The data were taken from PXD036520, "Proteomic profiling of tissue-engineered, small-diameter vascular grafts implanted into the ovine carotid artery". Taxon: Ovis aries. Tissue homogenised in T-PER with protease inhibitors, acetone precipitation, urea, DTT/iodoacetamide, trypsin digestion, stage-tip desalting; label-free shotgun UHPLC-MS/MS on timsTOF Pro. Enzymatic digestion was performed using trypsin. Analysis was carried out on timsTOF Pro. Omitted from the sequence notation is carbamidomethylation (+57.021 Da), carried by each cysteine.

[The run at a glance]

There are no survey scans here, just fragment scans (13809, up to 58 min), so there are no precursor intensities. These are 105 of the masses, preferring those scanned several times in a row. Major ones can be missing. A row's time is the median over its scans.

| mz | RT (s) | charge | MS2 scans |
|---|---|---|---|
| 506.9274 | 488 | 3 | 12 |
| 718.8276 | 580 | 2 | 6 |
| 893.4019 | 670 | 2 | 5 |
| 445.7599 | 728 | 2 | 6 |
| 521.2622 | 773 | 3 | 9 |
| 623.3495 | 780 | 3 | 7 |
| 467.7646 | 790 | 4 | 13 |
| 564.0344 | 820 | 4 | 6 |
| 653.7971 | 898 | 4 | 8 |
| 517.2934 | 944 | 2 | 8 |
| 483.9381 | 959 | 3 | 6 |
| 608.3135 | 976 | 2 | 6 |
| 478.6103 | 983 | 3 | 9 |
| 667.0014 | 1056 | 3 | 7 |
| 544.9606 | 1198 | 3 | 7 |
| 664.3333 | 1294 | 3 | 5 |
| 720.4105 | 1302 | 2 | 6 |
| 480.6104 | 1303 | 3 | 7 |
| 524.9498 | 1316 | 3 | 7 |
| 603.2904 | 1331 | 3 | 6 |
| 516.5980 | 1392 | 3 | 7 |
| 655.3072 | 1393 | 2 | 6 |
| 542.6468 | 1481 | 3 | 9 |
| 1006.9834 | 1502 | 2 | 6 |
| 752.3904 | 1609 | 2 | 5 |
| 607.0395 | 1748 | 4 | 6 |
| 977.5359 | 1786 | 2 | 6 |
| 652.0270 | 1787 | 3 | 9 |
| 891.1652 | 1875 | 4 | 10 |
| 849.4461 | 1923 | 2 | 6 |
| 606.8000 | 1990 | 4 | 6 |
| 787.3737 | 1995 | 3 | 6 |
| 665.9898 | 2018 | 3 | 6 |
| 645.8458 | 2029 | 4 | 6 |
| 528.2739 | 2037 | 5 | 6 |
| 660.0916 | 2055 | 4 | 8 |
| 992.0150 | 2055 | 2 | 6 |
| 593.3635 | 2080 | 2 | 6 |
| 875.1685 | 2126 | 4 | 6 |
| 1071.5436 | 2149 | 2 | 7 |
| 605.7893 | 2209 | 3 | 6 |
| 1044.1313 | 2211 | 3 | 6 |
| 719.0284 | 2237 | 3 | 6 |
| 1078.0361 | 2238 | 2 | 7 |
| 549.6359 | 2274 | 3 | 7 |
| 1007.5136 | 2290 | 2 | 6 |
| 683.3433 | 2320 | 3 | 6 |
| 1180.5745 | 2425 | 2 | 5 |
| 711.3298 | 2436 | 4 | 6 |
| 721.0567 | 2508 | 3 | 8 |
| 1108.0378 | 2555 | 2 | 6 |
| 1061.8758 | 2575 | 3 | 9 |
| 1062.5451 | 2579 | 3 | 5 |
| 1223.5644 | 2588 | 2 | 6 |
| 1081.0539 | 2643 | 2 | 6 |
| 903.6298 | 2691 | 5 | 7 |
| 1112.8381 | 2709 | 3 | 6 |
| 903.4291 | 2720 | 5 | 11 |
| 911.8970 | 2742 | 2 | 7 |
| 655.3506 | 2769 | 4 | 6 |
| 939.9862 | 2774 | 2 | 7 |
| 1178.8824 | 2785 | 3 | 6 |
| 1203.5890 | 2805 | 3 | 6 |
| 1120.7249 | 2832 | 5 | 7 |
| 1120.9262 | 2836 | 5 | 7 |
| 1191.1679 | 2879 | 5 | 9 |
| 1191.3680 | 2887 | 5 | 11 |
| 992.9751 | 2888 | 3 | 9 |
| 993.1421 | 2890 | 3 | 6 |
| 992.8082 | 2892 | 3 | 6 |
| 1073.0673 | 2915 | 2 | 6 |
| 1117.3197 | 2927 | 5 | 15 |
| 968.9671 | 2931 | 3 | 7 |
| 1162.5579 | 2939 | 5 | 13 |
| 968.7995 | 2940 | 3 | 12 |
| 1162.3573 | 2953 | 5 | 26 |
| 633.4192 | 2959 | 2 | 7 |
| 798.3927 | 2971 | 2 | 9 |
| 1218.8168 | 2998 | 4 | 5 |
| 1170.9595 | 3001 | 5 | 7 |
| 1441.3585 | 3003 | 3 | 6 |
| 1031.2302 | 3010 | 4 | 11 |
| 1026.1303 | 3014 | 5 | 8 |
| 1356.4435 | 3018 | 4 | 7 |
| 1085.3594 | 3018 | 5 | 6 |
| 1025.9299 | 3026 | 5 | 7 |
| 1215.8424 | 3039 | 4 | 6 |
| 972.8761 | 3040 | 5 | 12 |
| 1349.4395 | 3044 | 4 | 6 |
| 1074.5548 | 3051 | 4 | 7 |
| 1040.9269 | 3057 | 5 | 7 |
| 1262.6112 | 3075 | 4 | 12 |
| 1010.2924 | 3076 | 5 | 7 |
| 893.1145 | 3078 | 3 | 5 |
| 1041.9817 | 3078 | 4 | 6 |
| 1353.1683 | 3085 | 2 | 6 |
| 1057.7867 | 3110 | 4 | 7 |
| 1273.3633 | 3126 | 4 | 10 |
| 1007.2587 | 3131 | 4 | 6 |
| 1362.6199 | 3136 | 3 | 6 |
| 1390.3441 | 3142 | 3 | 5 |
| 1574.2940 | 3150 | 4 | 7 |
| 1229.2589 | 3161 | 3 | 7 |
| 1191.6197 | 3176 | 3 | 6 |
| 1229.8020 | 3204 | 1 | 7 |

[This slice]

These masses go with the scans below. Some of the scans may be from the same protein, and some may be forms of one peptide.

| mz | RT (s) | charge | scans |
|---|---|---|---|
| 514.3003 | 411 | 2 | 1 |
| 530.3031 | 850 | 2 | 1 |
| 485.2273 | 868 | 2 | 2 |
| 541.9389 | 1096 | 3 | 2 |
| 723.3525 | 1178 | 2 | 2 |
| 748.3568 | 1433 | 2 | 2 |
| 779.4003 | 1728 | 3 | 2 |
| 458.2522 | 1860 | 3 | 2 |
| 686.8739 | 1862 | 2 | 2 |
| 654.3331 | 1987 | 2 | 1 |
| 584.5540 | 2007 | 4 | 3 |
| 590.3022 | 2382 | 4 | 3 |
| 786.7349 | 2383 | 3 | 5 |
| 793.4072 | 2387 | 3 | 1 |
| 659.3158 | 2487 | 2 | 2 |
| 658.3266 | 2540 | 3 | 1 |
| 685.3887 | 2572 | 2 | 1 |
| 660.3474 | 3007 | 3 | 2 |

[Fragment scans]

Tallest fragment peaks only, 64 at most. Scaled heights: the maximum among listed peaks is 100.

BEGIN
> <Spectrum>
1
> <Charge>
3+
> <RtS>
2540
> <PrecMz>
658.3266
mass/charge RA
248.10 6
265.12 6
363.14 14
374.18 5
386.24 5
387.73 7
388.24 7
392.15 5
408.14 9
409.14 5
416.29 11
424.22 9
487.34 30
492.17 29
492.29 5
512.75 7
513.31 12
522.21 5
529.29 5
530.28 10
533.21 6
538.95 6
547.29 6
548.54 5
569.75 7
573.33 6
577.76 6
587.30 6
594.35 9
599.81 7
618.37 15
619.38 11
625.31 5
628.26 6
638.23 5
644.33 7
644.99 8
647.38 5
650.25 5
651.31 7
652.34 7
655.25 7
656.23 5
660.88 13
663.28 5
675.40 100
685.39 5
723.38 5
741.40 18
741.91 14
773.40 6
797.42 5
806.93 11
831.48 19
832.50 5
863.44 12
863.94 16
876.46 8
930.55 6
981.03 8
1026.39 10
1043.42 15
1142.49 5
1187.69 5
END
Peak labels: 416.29 is y3 | 487.34 is y4 | 618.37 is y5 | 675.40 is y6 | 387.73 is y7++ | 831.48 is y8 | 930.55 is y9 | 1187.69 is y11 | 594.35 is y11++ | 741.40 is y13++ | 863.44 is y15++ | 248.10 is b2 | 363.14 is b3 | 492.17 is b4 | 655.25 is b5 | 1043.42 is b8 | 522.21 is b8++ | 1142.49 is b9 | 797.42 is y14-NH3++ | 1026.39 is b8-NH3
Candidates:
  [Carbamyl]-GFDEYMKEVGVGMALRK [85%]
Source protein: Fatty acid binding protein 5 (FABP5, A0AC11D781)

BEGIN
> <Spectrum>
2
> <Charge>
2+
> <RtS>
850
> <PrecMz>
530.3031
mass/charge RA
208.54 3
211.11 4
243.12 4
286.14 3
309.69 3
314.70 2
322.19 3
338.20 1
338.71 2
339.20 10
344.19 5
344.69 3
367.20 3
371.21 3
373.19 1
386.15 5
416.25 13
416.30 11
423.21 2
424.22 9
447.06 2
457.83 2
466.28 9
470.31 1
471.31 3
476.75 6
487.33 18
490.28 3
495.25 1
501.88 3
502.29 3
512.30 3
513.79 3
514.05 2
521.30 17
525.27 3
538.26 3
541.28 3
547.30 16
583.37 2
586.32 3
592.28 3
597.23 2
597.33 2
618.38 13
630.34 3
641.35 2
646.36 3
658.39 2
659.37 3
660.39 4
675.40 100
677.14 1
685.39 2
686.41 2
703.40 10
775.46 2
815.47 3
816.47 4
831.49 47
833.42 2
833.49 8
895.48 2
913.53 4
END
Against scan 1, the neutral mass is about 913.37 Da lighter. Recurring here: that scan's y3, y4, y5, y6 and y8.
Peak labels: 416.30 is y3 | 487.33 is y4 | 618.38 is y5 | 309.69 is y5++ | 675.40 is y6 | 338.20 is y6++ | 831.49 is y8 | 416.25 is y8++ | 286.14 is b3 | 470.31 is y4-NH3 | 913.53 is y9-NH3 | 367.20 is b4-H2O | 424.22 is b5-H2O | 895.48 is b9-H2O | 521.30 is p-H2O++ | 373.19 is int. GMAL
Candidates:
  EVGVGMALRK [99%]
Source protein: Fatty acid binding protein 5 (FABP5, A0AC11D781)

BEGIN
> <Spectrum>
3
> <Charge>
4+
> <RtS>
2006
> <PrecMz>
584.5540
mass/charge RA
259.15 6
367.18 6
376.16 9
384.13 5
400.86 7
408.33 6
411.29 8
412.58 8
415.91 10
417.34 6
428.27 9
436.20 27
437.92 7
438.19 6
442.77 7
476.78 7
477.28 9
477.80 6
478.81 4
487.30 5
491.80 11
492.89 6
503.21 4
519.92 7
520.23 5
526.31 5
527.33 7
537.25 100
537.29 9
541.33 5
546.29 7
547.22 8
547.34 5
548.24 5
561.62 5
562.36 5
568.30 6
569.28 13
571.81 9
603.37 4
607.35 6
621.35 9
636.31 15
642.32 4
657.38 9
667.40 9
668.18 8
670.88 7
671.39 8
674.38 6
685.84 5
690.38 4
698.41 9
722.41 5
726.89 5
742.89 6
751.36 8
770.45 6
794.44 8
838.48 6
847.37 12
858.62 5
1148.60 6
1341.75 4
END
Peak labels: 436.20 is y3 | 537.25 is y4 | 636.31 is y5 | 491.80 is b9++ | 541.33 is b10++ | 621.35 is b11++ | 670.88 is b12++ | 847.37 is y7-NH3 | 671.39 is b12++ isotope
Candidates:
  KLEDGKLVVVCVMNNVTCTR [90%]
Source protein: Fatty acid binding protein 5 (FABP5, A0AC11D781)

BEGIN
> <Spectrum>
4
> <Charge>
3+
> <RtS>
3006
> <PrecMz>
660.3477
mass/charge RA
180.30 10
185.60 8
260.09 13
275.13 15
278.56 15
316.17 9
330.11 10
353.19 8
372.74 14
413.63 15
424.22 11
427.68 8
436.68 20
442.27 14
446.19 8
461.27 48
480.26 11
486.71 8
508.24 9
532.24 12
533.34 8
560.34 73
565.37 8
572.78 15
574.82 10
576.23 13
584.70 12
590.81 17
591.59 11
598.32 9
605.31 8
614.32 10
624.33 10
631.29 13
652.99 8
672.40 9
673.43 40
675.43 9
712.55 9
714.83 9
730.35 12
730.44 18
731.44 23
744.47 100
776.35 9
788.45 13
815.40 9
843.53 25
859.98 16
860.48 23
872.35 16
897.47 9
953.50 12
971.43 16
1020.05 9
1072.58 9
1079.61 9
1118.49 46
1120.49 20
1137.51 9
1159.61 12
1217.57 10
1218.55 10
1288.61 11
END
Peak labels: 461.27 is y4 | 560.34 is y5 | 673.43 is y6 | 744.47 is y7 | 372.74 is y7++ | 843.53 is y8 | 730.44 is y13++ | 859.98 is y16++ | 330.11 is b3-H2O | 436.68 is b8-H2O++ | 971.43 is b9-H2O | 486.71 is b9-NH3++ | 1118.49 is b10-H2O | 1217.57 is b11-H2O | 1218.55 is b11-NH3 | 1288.61 is b12-H2O | 815.40 is b15-NH3++ | 860.48 is y16++ isotope
Candidates:
  EMSGDVRDVFVAIVQSVK [90%]
Source protein: Annexin A6 (ANXA6, A0AC11BTE7)

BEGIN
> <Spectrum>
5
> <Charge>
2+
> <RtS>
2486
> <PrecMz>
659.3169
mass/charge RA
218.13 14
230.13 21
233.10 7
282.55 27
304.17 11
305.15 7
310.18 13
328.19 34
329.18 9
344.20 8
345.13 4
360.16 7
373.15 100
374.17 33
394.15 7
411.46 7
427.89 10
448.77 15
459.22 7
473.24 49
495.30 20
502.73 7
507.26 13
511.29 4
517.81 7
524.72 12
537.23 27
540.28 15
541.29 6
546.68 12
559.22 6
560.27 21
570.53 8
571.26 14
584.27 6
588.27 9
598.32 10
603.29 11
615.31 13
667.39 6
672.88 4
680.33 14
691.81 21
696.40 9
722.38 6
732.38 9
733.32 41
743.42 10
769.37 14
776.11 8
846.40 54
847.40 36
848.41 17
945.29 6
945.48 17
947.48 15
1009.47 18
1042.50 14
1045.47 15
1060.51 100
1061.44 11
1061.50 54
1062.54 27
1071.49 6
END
Peak labels: 310.18 is y2 | 473.24 is y3 | 733.32 is y5 | 846.40 is y6 | 945.48 is y7 | 1060.51 is y8 | 373.15 is b3 | 584.27 is y4-H2O | 1042.50 is y8-H2O | 230.13 is a2 | 328.19 is int. DVL | 344.20 is int. VLM | 374.17 is int. LME | 459.22 is int. DVLM | 537.23 is int. LMEY
Candidates:
  AWDVLMEYYK [99%]
Source protein: Bifunctional 3'-phosphoadenosine 5'-phosphosulfate synthase 1 (JEQ12_017225, A0A6P3EDP0)

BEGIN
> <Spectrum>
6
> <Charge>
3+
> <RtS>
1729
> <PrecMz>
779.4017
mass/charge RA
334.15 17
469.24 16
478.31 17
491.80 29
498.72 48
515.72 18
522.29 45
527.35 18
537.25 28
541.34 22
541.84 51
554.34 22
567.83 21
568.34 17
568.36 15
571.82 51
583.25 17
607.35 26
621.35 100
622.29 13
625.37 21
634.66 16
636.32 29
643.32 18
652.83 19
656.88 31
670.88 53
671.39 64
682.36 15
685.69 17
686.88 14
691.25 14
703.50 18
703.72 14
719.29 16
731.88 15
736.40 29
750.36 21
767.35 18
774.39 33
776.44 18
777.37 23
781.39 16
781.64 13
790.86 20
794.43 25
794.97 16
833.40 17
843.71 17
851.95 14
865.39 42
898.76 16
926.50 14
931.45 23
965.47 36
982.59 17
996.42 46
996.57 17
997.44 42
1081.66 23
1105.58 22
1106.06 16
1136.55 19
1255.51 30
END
Compared with scan 3, the neutral mass is about 1.00 Da heavier. The peaks in common include scan 3's b9++, b10++, b11++, b12++, y4 and y5.
Peak labels: 537.25 is y4 | 636.32 is y5 | 750.36 is y6 | 865.39 is y7 | 996.42 is y8 | 498.72 is y8++ | 1255.51 is y10 | 833.40 is y14++ | 982.59 is b9 | 491.80 is b9++ | 1081.66 is b10 | 541.34 is b10++ | 621.35 is b11++ | 670.88 is b12++ | 736.40 is b13++ | 469.24 is b4-NH3 | 671.39 is b12++ isotope
Candidates:
  KLEDGKLVVVCVMN[Deamidated]NVTCTR [80%]
  KLEDGKLVVVCVMNN[Deamidated]VTCTR [10%]
The fragments leave the site open.
Source protein: Fatty acid binding protein 5 (FABP5, A0AC11D781)

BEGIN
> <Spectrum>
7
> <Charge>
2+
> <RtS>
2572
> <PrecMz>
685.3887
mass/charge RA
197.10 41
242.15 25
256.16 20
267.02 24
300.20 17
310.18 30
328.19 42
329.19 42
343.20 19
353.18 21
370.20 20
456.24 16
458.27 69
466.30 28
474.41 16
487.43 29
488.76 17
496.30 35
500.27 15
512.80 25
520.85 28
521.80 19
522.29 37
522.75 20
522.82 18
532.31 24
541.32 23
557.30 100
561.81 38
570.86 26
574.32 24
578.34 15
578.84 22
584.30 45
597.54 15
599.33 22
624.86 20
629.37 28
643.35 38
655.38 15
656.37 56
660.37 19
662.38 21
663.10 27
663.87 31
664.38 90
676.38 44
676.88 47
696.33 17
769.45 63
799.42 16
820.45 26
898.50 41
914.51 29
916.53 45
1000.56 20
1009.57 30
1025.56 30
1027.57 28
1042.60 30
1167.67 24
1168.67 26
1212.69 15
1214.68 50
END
Peak labels: 574.32 is y4 | 521.80 is y8++ | 578.34 is y9++ | 328.19 is b3 | 456.24 is b4 | 584.30 is b5 | 1009.57 is b9 | 500.27 is y3-NH3 | 557.30 is y4-NH3 | 1025.56 is y8-NH3 | 310.18 is b3-H2O | 676.38 is p-H2O++ | 343.20 is int. TIQ | 676.88 is p-H2O++ isotope
Candidates:
  [Acetyl]-ATIQQLVGRWR [99%]
Source protein: Fatty acid binding protein 5 (FABP5, A0AC11D781)

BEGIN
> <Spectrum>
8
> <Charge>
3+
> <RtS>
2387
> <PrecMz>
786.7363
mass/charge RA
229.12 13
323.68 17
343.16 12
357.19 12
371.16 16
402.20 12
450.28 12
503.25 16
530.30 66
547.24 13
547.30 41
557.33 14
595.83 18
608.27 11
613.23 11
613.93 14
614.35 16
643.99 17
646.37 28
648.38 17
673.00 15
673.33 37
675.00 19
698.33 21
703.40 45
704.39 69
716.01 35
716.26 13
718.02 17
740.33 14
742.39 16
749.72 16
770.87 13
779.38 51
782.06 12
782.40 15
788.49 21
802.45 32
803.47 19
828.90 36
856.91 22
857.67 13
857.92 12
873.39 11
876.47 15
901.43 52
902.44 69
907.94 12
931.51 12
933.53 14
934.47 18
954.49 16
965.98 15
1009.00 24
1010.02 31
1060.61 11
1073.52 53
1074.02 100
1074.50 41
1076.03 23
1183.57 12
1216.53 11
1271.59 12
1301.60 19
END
Peak labels: 547.30 is y5 | 646.37 is y6 | 323.68 is y6++ | 703.40 is y7 | 802.45 is y8 | 931.51 is y9 | 530.30 is y10++ | 595.83 is y11++ | 901.43 is y16++ | 1009.00 is y18++ | 673.00 is y18+++ | 1073.52 is y19++ | 716.01 is y19+++ | 557.33 is b5 | 614.35 is b6 | 503.25 is b9++ | 856.91 is b15++ | 402.20 is int. ESKG | 1074.02 is y19++ isotope
Candidates:
  LVESKGFDEYMKEVGVGMALR [99%]
Source protein: Fatty acid binding protein 5 (FABP5, A0AC11D781)

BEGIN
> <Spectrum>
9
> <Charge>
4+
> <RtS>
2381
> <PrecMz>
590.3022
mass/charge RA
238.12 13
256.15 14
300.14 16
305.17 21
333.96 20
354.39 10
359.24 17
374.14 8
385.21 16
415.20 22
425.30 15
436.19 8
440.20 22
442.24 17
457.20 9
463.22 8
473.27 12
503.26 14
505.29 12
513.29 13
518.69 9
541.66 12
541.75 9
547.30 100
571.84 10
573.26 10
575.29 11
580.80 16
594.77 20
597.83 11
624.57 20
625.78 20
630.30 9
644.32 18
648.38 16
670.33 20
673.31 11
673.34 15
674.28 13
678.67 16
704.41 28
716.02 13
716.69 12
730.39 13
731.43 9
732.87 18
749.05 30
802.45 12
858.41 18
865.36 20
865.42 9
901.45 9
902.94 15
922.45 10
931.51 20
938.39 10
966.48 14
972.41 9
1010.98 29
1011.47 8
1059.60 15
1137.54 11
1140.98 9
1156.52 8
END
Same neutral mass as scan 8, at another charge and at about the same time. Shared peaks include that scan's y5, y8, y9 and y19+++.
Peak labels: 359.24 is y3 | 547.30 is y5 | 802.45 is y8 | 931.51 is y9 | 1059.60 is y10 | 716.02 is y19+++ | 732.87 is y13-H2O++
Candidates:
  LVESKGFDEYMKEVGVGMALR [90%]
Source protein: Fatty acid binding protein 5 (FABP5, A0AC11D781)

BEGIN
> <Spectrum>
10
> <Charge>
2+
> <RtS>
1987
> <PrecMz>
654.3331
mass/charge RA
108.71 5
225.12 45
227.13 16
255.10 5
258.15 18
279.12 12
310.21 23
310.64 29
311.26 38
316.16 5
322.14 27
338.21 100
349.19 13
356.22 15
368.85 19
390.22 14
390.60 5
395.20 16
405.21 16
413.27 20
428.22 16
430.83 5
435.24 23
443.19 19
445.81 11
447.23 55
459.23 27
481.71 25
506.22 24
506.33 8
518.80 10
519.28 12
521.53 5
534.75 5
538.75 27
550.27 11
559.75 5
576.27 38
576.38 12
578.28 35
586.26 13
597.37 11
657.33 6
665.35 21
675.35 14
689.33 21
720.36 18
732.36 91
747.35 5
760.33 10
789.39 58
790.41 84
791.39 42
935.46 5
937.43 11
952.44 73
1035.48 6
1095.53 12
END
Peak labels: 390.22 is y4 | 447.23 is y5 | 576.27 is y6 | 675.35 is y7 | 732.36 is y8 | 789.39 is y9 | 395.20 is y9++ | 952.44 is y10 | 356.22 is b3 | 519.28 is b4 | 316.16 is y3-NH3 | 657.33 is y7-H2O | 225.12 is b2-H2O | 338.21 is b3-H2O
Candidates:
  [Acetyl]-VTLYGGVEGGGTR [99%]
Source protein: N-acetyl-D-glucosamine kinase (JEQ12_014082, A0A836AJY2)

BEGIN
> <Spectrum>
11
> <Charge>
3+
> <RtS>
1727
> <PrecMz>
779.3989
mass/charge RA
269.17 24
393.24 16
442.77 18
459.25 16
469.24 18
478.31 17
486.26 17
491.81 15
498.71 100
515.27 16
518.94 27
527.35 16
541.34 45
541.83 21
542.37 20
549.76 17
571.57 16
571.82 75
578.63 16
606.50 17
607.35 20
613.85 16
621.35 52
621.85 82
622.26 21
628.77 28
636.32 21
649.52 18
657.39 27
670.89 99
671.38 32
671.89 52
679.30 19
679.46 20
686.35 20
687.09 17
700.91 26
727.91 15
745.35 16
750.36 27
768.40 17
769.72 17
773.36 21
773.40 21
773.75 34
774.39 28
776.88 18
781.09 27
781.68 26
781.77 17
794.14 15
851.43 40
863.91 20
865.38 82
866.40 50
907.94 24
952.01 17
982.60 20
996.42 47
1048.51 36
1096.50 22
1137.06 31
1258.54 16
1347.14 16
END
Relative to scan 3, the neutral mass is about 0.99 Da heavier. Shared peaks include scan 3's b9++, b10++, b11++, b12++ and y5.
Peak labels: 636.32 is y5 | 750.36 is y6 | 865.38 is y7 | 996.42 is y8 | 498.71 is y8++ | 776.88 is y13++ | 486.26 is b4 | 671.38 is b6 | 982.60 is b9 | 491.81 is b9++ | 541.34 is b10++ | 621.35 is b11++ | 670.89 is b12++ | 773.40 is p-H2O+++
Candidates:
  KLEDGKLVVVCVMN[Deamidated]NVTCTR [90%]
  KLEDGKLVVVCVMNN[Deamidated]VTCTR [5%]
The fragments leave the site open.
Source protein: Fatty acid binding protein 5 (FABP5, A0AC11D781)

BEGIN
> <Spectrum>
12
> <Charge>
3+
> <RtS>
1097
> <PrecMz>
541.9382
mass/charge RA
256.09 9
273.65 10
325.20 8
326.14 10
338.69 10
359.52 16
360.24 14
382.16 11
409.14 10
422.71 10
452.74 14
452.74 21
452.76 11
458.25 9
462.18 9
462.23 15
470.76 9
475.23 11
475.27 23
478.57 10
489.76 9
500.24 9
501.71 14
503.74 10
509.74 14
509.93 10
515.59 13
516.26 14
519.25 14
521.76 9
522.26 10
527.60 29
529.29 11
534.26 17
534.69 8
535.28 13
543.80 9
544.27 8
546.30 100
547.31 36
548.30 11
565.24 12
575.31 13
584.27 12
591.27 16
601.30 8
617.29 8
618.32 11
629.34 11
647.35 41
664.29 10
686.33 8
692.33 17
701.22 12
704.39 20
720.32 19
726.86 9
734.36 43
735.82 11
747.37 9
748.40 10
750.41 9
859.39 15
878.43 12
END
Peak labels: 360.24 is y3 | 475.27 is y4 | 546.30 is y5 | 273.65 is y5++ | 647.35 is y6 | 748.40 is y7 | 503.74 is y9++ | 734.36 is y13++ | 618.32 is b5 | 747.37 is b6 | 629.34 is y6-H2O | 601.30 is b5-NH3 | 859.39 is b7-NH3 | 534.26 is int. EKFE
Candidates:
  [Carbamyl]-LGEKFEETTADGRK [85%]
Source protein: Fatty acid binding protein 5 (FABP5, A0AC11D781)

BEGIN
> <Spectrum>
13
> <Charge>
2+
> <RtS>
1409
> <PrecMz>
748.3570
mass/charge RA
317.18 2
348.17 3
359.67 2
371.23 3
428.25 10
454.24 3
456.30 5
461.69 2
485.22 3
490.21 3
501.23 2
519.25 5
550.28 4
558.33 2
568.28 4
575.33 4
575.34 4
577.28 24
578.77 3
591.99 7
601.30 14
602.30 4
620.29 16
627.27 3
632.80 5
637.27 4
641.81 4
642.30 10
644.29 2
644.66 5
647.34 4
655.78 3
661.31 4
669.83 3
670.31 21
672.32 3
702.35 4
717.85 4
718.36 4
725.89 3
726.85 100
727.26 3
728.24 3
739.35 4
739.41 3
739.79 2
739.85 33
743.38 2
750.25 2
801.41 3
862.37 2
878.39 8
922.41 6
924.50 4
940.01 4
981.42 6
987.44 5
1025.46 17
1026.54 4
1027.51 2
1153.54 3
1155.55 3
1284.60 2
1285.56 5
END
Compared with scan 12, the neutral mass is about 128.09 Da lighter. Shifted by that mass, divided by the ion's charge: scan 12's y6 to 519.25 (y5 here), y7 to 620.29 (y6 here), y13++ to 670.31 (y12++ here).
Peak labels: 519.25 is y5 | 620.29 is y6 | 878.39 is y8 | 1025.46 is y9 | 1153.54 is y10 | 577.28 is y10++ | 641.81 is y11++ | 670.31 is y12++ | 632.80 is b11++ | 501.23 is y5-H2O | 602.30 is y6-H2O | 568.28 is y10-H2O++ | 661.31 is y12-H2O++ | 454.24 is b4-NH3 | 601.30 is b5-NH3 | 739.35 is p-H2O++ | 739.85 is p-NH3++
Candidates:
  [Carbamyl]-LGEKFEETTADGR [85%]
Source protein: Fatty acid binding protein 5 (FABP5, A0AC11D781)

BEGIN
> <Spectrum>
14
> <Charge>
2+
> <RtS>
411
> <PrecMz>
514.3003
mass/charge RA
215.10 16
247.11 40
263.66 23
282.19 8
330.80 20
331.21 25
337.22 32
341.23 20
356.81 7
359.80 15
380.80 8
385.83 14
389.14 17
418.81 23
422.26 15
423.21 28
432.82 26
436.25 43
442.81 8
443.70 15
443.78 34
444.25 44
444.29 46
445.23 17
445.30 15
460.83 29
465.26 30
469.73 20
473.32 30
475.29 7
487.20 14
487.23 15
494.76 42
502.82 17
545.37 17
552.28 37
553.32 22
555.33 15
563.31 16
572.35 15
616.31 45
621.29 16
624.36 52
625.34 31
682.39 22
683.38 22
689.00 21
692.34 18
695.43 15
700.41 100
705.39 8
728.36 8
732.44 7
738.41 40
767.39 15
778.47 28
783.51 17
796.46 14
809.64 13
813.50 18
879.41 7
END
Peak labels: 331.21 is y3 | 444.29 is y4 | 572.35 is y5 | 700.41 is y6 | 813.50 is y7 | 215.10 is b2 | 796.46 is b7 | 555.33 is y5-NH3 | 683.38 is y6-NH3
Candidates:
  [Acetyl]-ATIQQLVGR [99%]
Source protein: Fatty acid binding protein 5 (FABP5, A0AC11D781)

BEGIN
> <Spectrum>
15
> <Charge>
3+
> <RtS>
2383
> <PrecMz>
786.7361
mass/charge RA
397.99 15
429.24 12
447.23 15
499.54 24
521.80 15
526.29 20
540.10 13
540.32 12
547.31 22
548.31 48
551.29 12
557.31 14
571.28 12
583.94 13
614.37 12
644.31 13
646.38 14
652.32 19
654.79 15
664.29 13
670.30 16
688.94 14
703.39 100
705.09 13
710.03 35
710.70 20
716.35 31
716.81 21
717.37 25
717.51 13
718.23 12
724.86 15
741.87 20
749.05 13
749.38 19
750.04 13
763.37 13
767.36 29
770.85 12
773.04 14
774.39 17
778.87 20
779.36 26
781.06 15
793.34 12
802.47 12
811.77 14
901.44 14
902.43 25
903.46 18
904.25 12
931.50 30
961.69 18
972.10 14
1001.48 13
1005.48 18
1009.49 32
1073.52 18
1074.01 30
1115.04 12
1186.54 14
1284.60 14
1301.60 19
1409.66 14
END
The same precursor as scan 8 and at about the same time. Recurring here: that scan's y5, y6, y7, y9, y16++ and y19++.
Peak labels: 547.31 is y5 | 646.38 is y6 | 703.39 is y7 | 802.47 is y8 | 931.50 is y9 | 741.87 is y13++ | 901.44 is y16++ | 1073.52 is y19++ | 429.24 is b4 | 1005.48 is b9 | 778.87 is b13++ | 1409.66 is b12-H2O | 781.06 is p-NH3+++ | 1074.01 is y19++ isotope
Candidates:
  LVESKGFDEYMKEVGVGMALR [99%]
Source protein: Fatty acid binding protein 5 (FABP5, A0AC11D781)

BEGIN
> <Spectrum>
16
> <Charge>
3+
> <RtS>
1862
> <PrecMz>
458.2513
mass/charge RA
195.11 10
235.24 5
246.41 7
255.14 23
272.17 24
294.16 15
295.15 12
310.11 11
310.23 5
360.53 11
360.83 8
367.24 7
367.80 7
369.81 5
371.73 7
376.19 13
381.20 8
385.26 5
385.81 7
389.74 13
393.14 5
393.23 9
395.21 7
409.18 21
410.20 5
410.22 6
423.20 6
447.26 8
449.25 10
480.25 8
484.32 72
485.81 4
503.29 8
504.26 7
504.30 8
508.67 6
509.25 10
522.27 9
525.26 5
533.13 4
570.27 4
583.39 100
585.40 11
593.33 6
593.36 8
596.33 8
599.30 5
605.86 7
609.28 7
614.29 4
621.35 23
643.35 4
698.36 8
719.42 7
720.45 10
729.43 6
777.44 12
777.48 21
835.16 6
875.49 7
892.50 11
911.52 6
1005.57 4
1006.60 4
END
Peak labels: 272.17 is y2 | 385.26 is y3 | 484.32 is y4 | 583.39 is y5 | 720.45 is y6 | 777.48 is y7 | 892.50 is y8 | 1005.57 is y9 | 503.29 is y9++ | 255.14 is y2-NH3 | 367.24 is y3-H2O | 596.33 is y11-H2O++ | 294.16 is int. GHV | 310.11 is int. DGH | 376.19 is int. FID | 393.23 is int. GHVV | 409.18 is int. DGHV | 423.20 is int. IDGH
Candidates:
  YGFIDGHVVIPR [99%]
Source protein: CD44 antigen (JEQ12_006459, A0A835ZRT9)

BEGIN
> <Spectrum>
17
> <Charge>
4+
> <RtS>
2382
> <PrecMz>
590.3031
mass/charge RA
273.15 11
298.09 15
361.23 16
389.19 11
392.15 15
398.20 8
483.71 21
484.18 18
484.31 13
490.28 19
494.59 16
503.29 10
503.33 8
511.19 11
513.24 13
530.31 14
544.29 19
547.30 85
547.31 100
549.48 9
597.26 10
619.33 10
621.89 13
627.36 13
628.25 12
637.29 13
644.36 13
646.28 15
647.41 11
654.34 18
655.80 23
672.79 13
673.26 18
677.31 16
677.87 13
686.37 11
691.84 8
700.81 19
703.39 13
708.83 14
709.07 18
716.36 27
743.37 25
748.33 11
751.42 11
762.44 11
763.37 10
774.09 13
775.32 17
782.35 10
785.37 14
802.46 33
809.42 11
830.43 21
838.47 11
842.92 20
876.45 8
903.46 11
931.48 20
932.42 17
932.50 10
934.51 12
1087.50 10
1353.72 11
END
The same neutral mass as scan 15, in a different charge state and at about the same time. The peaks in common include that scan's y5, y7 and y8.
Peak labels: 490.28 is y4 | 547.30 is y5 | 703.39 is y7 | 802.46 is y8 | 530.31 is y10++ | 1353.72 is y12 | 876.45 is b8 | 686.37 is y7-NH3
Candidates:
  LVESKGFDEYMKEVGVGMALR [90%]
Source protein: Fatty acid binding protein 5 (FABP5, A0AC11D781)

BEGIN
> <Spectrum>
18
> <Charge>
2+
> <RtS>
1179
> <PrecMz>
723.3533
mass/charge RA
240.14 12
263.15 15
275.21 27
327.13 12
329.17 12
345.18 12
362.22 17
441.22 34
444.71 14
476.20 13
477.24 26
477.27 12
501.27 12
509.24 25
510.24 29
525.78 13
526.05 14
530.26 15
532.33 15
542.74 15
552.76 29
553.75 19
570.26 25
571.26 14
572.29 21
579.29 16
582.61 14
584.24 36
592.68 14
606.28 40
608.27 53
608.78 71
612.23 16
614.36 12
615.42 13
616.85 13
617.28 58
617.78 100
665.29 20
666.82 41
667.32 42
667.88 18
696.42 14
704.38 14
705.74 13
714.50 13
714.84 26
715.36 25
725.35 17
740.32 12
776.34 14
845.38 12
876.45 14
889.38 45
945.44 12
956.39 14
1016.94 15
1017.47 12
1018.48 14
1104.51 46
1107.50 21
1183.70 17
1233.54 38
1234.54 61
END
Peak labels: 441.22 is y3 | 570.26 is y4 | 889.38 is y7 | 1017.47 is y8 | 509.24 is y8++ | 1104.51 is y9 | 552.76 is y9++ | 1233.54 is y10 | 617.28 is y10++ | 666.82 is y11++ | 876.45 is b8 | 608.27 is y10-H2O++ | 714.84 is p-NH3++ | 345.18 is int. ESK | 608.78 is y10-H2O++ isotope | 667.32 is y11++ isotope | 1018.48 is y8 isotope
Candidates:
  LVESKGFDEYMK [99%]
Source protein: Fatty acid binding protein 5 (FABP5, A0AC11D781)

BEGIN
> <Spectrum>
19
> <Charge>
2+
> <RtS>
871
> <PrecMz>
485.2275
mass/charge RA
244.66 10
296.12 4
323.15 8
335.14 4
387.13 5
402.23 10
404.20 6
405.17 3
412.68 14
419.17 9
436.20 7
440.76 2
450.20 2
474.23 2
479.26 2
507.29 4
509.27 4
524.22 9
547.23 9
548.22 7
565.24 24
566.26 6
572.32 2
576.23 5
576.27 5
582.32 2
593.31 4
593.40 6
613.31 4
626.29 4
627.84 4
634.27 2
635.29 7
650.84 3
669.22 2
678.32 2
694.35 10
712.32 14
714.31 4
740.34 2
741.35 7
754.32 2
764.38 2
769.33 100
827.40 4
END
Peak labels: 335.14 is y2 | 436.20 is y3 | 565.24 is y4 | 712.32 is y5 | 769.33 is y6 | 419.17 is y3-NH3 | 547.23 is y4-H2O | 548.22 is y4-NH3
Candidates:
  SIGFETCR [99%]
Source protein: CD44 antigen (JEQ12_006459, A0A835ZRT9)

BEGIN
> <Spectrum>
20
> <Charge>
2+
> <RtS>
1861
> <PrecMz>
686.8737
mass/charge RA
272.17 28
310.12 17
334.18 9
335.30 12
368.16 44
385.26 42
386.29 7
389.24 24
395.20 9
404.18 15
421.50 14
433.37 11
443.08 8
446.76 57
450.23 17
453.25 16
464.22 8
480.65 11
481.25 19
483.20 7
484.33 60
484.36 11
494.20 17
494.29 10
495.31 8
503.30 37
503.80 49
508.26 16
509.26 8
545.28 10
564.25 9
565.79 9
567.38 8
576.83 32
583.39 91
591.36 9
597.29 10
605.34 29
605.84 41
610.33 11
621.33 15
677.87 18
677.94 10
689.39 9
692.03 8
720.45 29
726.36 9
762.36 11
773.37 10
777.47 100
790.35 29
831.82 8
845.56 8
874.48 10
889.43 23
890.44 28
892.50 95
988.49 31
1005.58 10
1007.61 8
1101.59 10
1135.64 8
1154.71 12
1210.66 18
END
The same neutral mass as scan 16, in a different charge state and at about the same time. Recurring here: that scan's y3, y4, y5, y6, y7, y8, y9 and y9++.
Peak labels: 272.17 is y2 | 385.26 is y3 | 484.33 is y4 | 583.39 is y5 | 720.45 is y6 | 777.47 is y7 | 389.24 is y7++ | 892.50 is y8 | 446.76 is y8++ | 1005.58 is y9 | 503.30 is y9++ | 576.83 is y10++ | 605.34 is y11++ | 368.16 is b3 | 481.25 is b4 | 790.35 is b7 | 889.43 is b8 | 988.49 is b9 | 1101.59 is b10 | 874.48 is y8-H2O | 494.29 is y9-H2O++ | 1135.64 is y10-NH3 | 453.25 is a4 | 762.36 is a7 | 677.87 is p-H2O++ | 310.12 is int. DGH | 605.84 is y11++ isotope
Candidates:
  YGFIDGHVVIPR [99%]
Source protein: CD44 antigen (JEQ12_006459, A0A835ZRT9)

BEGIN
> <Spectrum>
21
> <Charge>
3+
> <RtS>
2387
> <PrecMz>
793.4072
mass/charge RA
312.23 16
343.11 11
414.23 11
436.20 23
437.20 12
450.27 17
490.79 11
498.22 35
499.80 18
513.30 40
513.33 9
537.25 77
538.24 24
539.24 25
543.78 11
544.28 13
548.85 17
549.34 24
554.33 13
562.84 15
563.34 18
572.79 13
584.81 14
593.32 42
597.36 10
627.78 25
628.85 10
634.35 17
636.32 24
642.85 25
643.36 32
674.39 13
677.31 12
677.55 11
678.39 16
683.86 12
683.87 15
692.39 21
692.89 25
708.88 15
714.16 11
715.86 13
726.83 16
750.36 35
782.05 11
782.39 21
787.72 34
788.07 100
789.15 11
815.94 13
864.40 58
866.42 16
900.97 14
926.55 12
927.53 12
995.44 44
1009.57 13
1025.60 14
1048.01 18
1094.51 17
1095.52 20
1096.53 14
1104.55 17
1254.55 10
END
Peak labels: 436.20 is y3 | 537.25 is y4 | 636.32 is y5 | 750.36 is y6 | 864.40 is y7 | 995.44 is y8 | 498.22 is y8++ | 1094.51 is y9 | 1254.55 is y10 | 627.78 is y10++ | 677.31 is y11++ | 726.83 is y12++ | 414.23 is b3 | 926.55 is b8 | 1025.60 is b9 | 513.30 is b9++ | 562.84 is b10++ | 642.85 is b11++ | 692.39 is b12++ | 539.24 is y9-NH3++ | 554.33 is b10-NH3++ | 634.35 is b11-NH3++ | 683.87 is b12-NH3++ | 787.72 is p-NH3+++ | 312.23 is int. LVV | 563.34 is b10++ isotope | 643.36 is b11++ isotope | 692.89 is b12++ isotope | 1095.52 is y9 isotope
Candidates:
  [Carbamyl]-KLEDGKLVVVCVMNNVTCTR [40%]
  K[Carbamyl]LEDGKLVVVCVMNNVTCTR [30%]
  KLEDGK[Carbamyl]LVVVCVMNNVTCTR [5%]
The fragments leave the site open.
Source protein: Fatty acid binding protein 5 (FABP5, A0AC11D781), if the peptide is right

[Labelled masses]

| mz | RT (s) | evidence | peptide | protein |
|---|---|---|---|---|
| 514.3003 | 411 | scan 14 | [Acetyl]-ATIQQLVGR | FABP5 |
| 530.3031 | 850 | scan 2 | EVGVGMALRK | FABP5 |
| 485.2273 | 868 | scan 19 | SIGFETCR | CD44 antigen (A0A835ZRT9) |
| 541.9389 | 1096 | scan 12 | [Carbamyl]-LGEKFEETTADGRK | FABP5 |
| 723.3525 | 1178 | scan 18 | LVESKGFDEYMK | FABP5 |
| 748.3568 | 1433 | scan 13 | [Carbamyl]-LGEKFEETTADGR | FABP5 |
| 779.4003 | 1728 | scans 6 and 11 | KLEDGKLVVVCVMN[Deamidated]NVTCTR (site uncertain) | FABP5 |
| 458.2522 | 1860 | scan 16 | YGFIDGHVVIPR | CD44 antigen (A0A835ZRT9) |
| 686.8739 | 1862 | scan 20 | YGFIDGHVVIPR | CD44 antigen (A0A835ZRT9) |
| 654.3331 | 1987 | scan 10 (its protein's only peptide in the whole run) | [Acetyl]-VTLYGGVEGGGTR | N-acetyl-D-glucosamine kinase (A0A836AJY2) (rests on one peptide) |
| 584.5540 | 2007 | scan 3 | KLEDGKLVVVCVMNNVTCTR | FABP5 |
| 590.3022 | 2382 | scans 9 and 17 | LVESKGFDEYMKEVGVGMALR | FABP5 |
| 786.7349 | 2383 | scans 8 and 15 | LVESKGFDEYMKEVGVGMALR | FABP5 |
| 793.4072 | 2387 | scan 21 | [Carbamyl]-KLEDGKLVVVCVMNNVTCTR (only a guess) | FABP5, if the peptide is right |
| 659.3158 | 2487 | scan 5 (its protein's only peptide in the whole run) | AWDVLMEYYK | Bifunctional 3'-phosphoadenosine 5'-phosphosulfate synthase 1 (A0A6P3EDP0) (rests on one peptide) |
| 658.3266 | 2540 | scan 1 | [Carbamyl]-GFDEYMKEVGVGMALRK | FABP5 |
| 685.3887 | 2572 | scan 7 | [Acetyl]-ATIQQLVGRWR | FABP5 |
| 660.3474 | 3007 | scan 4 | EMSGDVRDVFVAIVQSVK | ANXA6 |

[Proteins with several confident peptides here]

- Scans 1, 2, 3, 6, 7, 8, 9, 11, 12, 13, 14, 15, 17 and 18: 9 peptides of Fatty acid binding protein 5 (FABP5, A0AC11D781). These scans cover residues 2-34, 69-82 and 110-129 of its 135 residues. Scan 21 may belong here too.
- Scans 16, 19 and 20: 2 peptides of CD44 antigen (JEQ12_006459, A0A835ZRT9). These scans cover residues 185-204 of its 829 residues.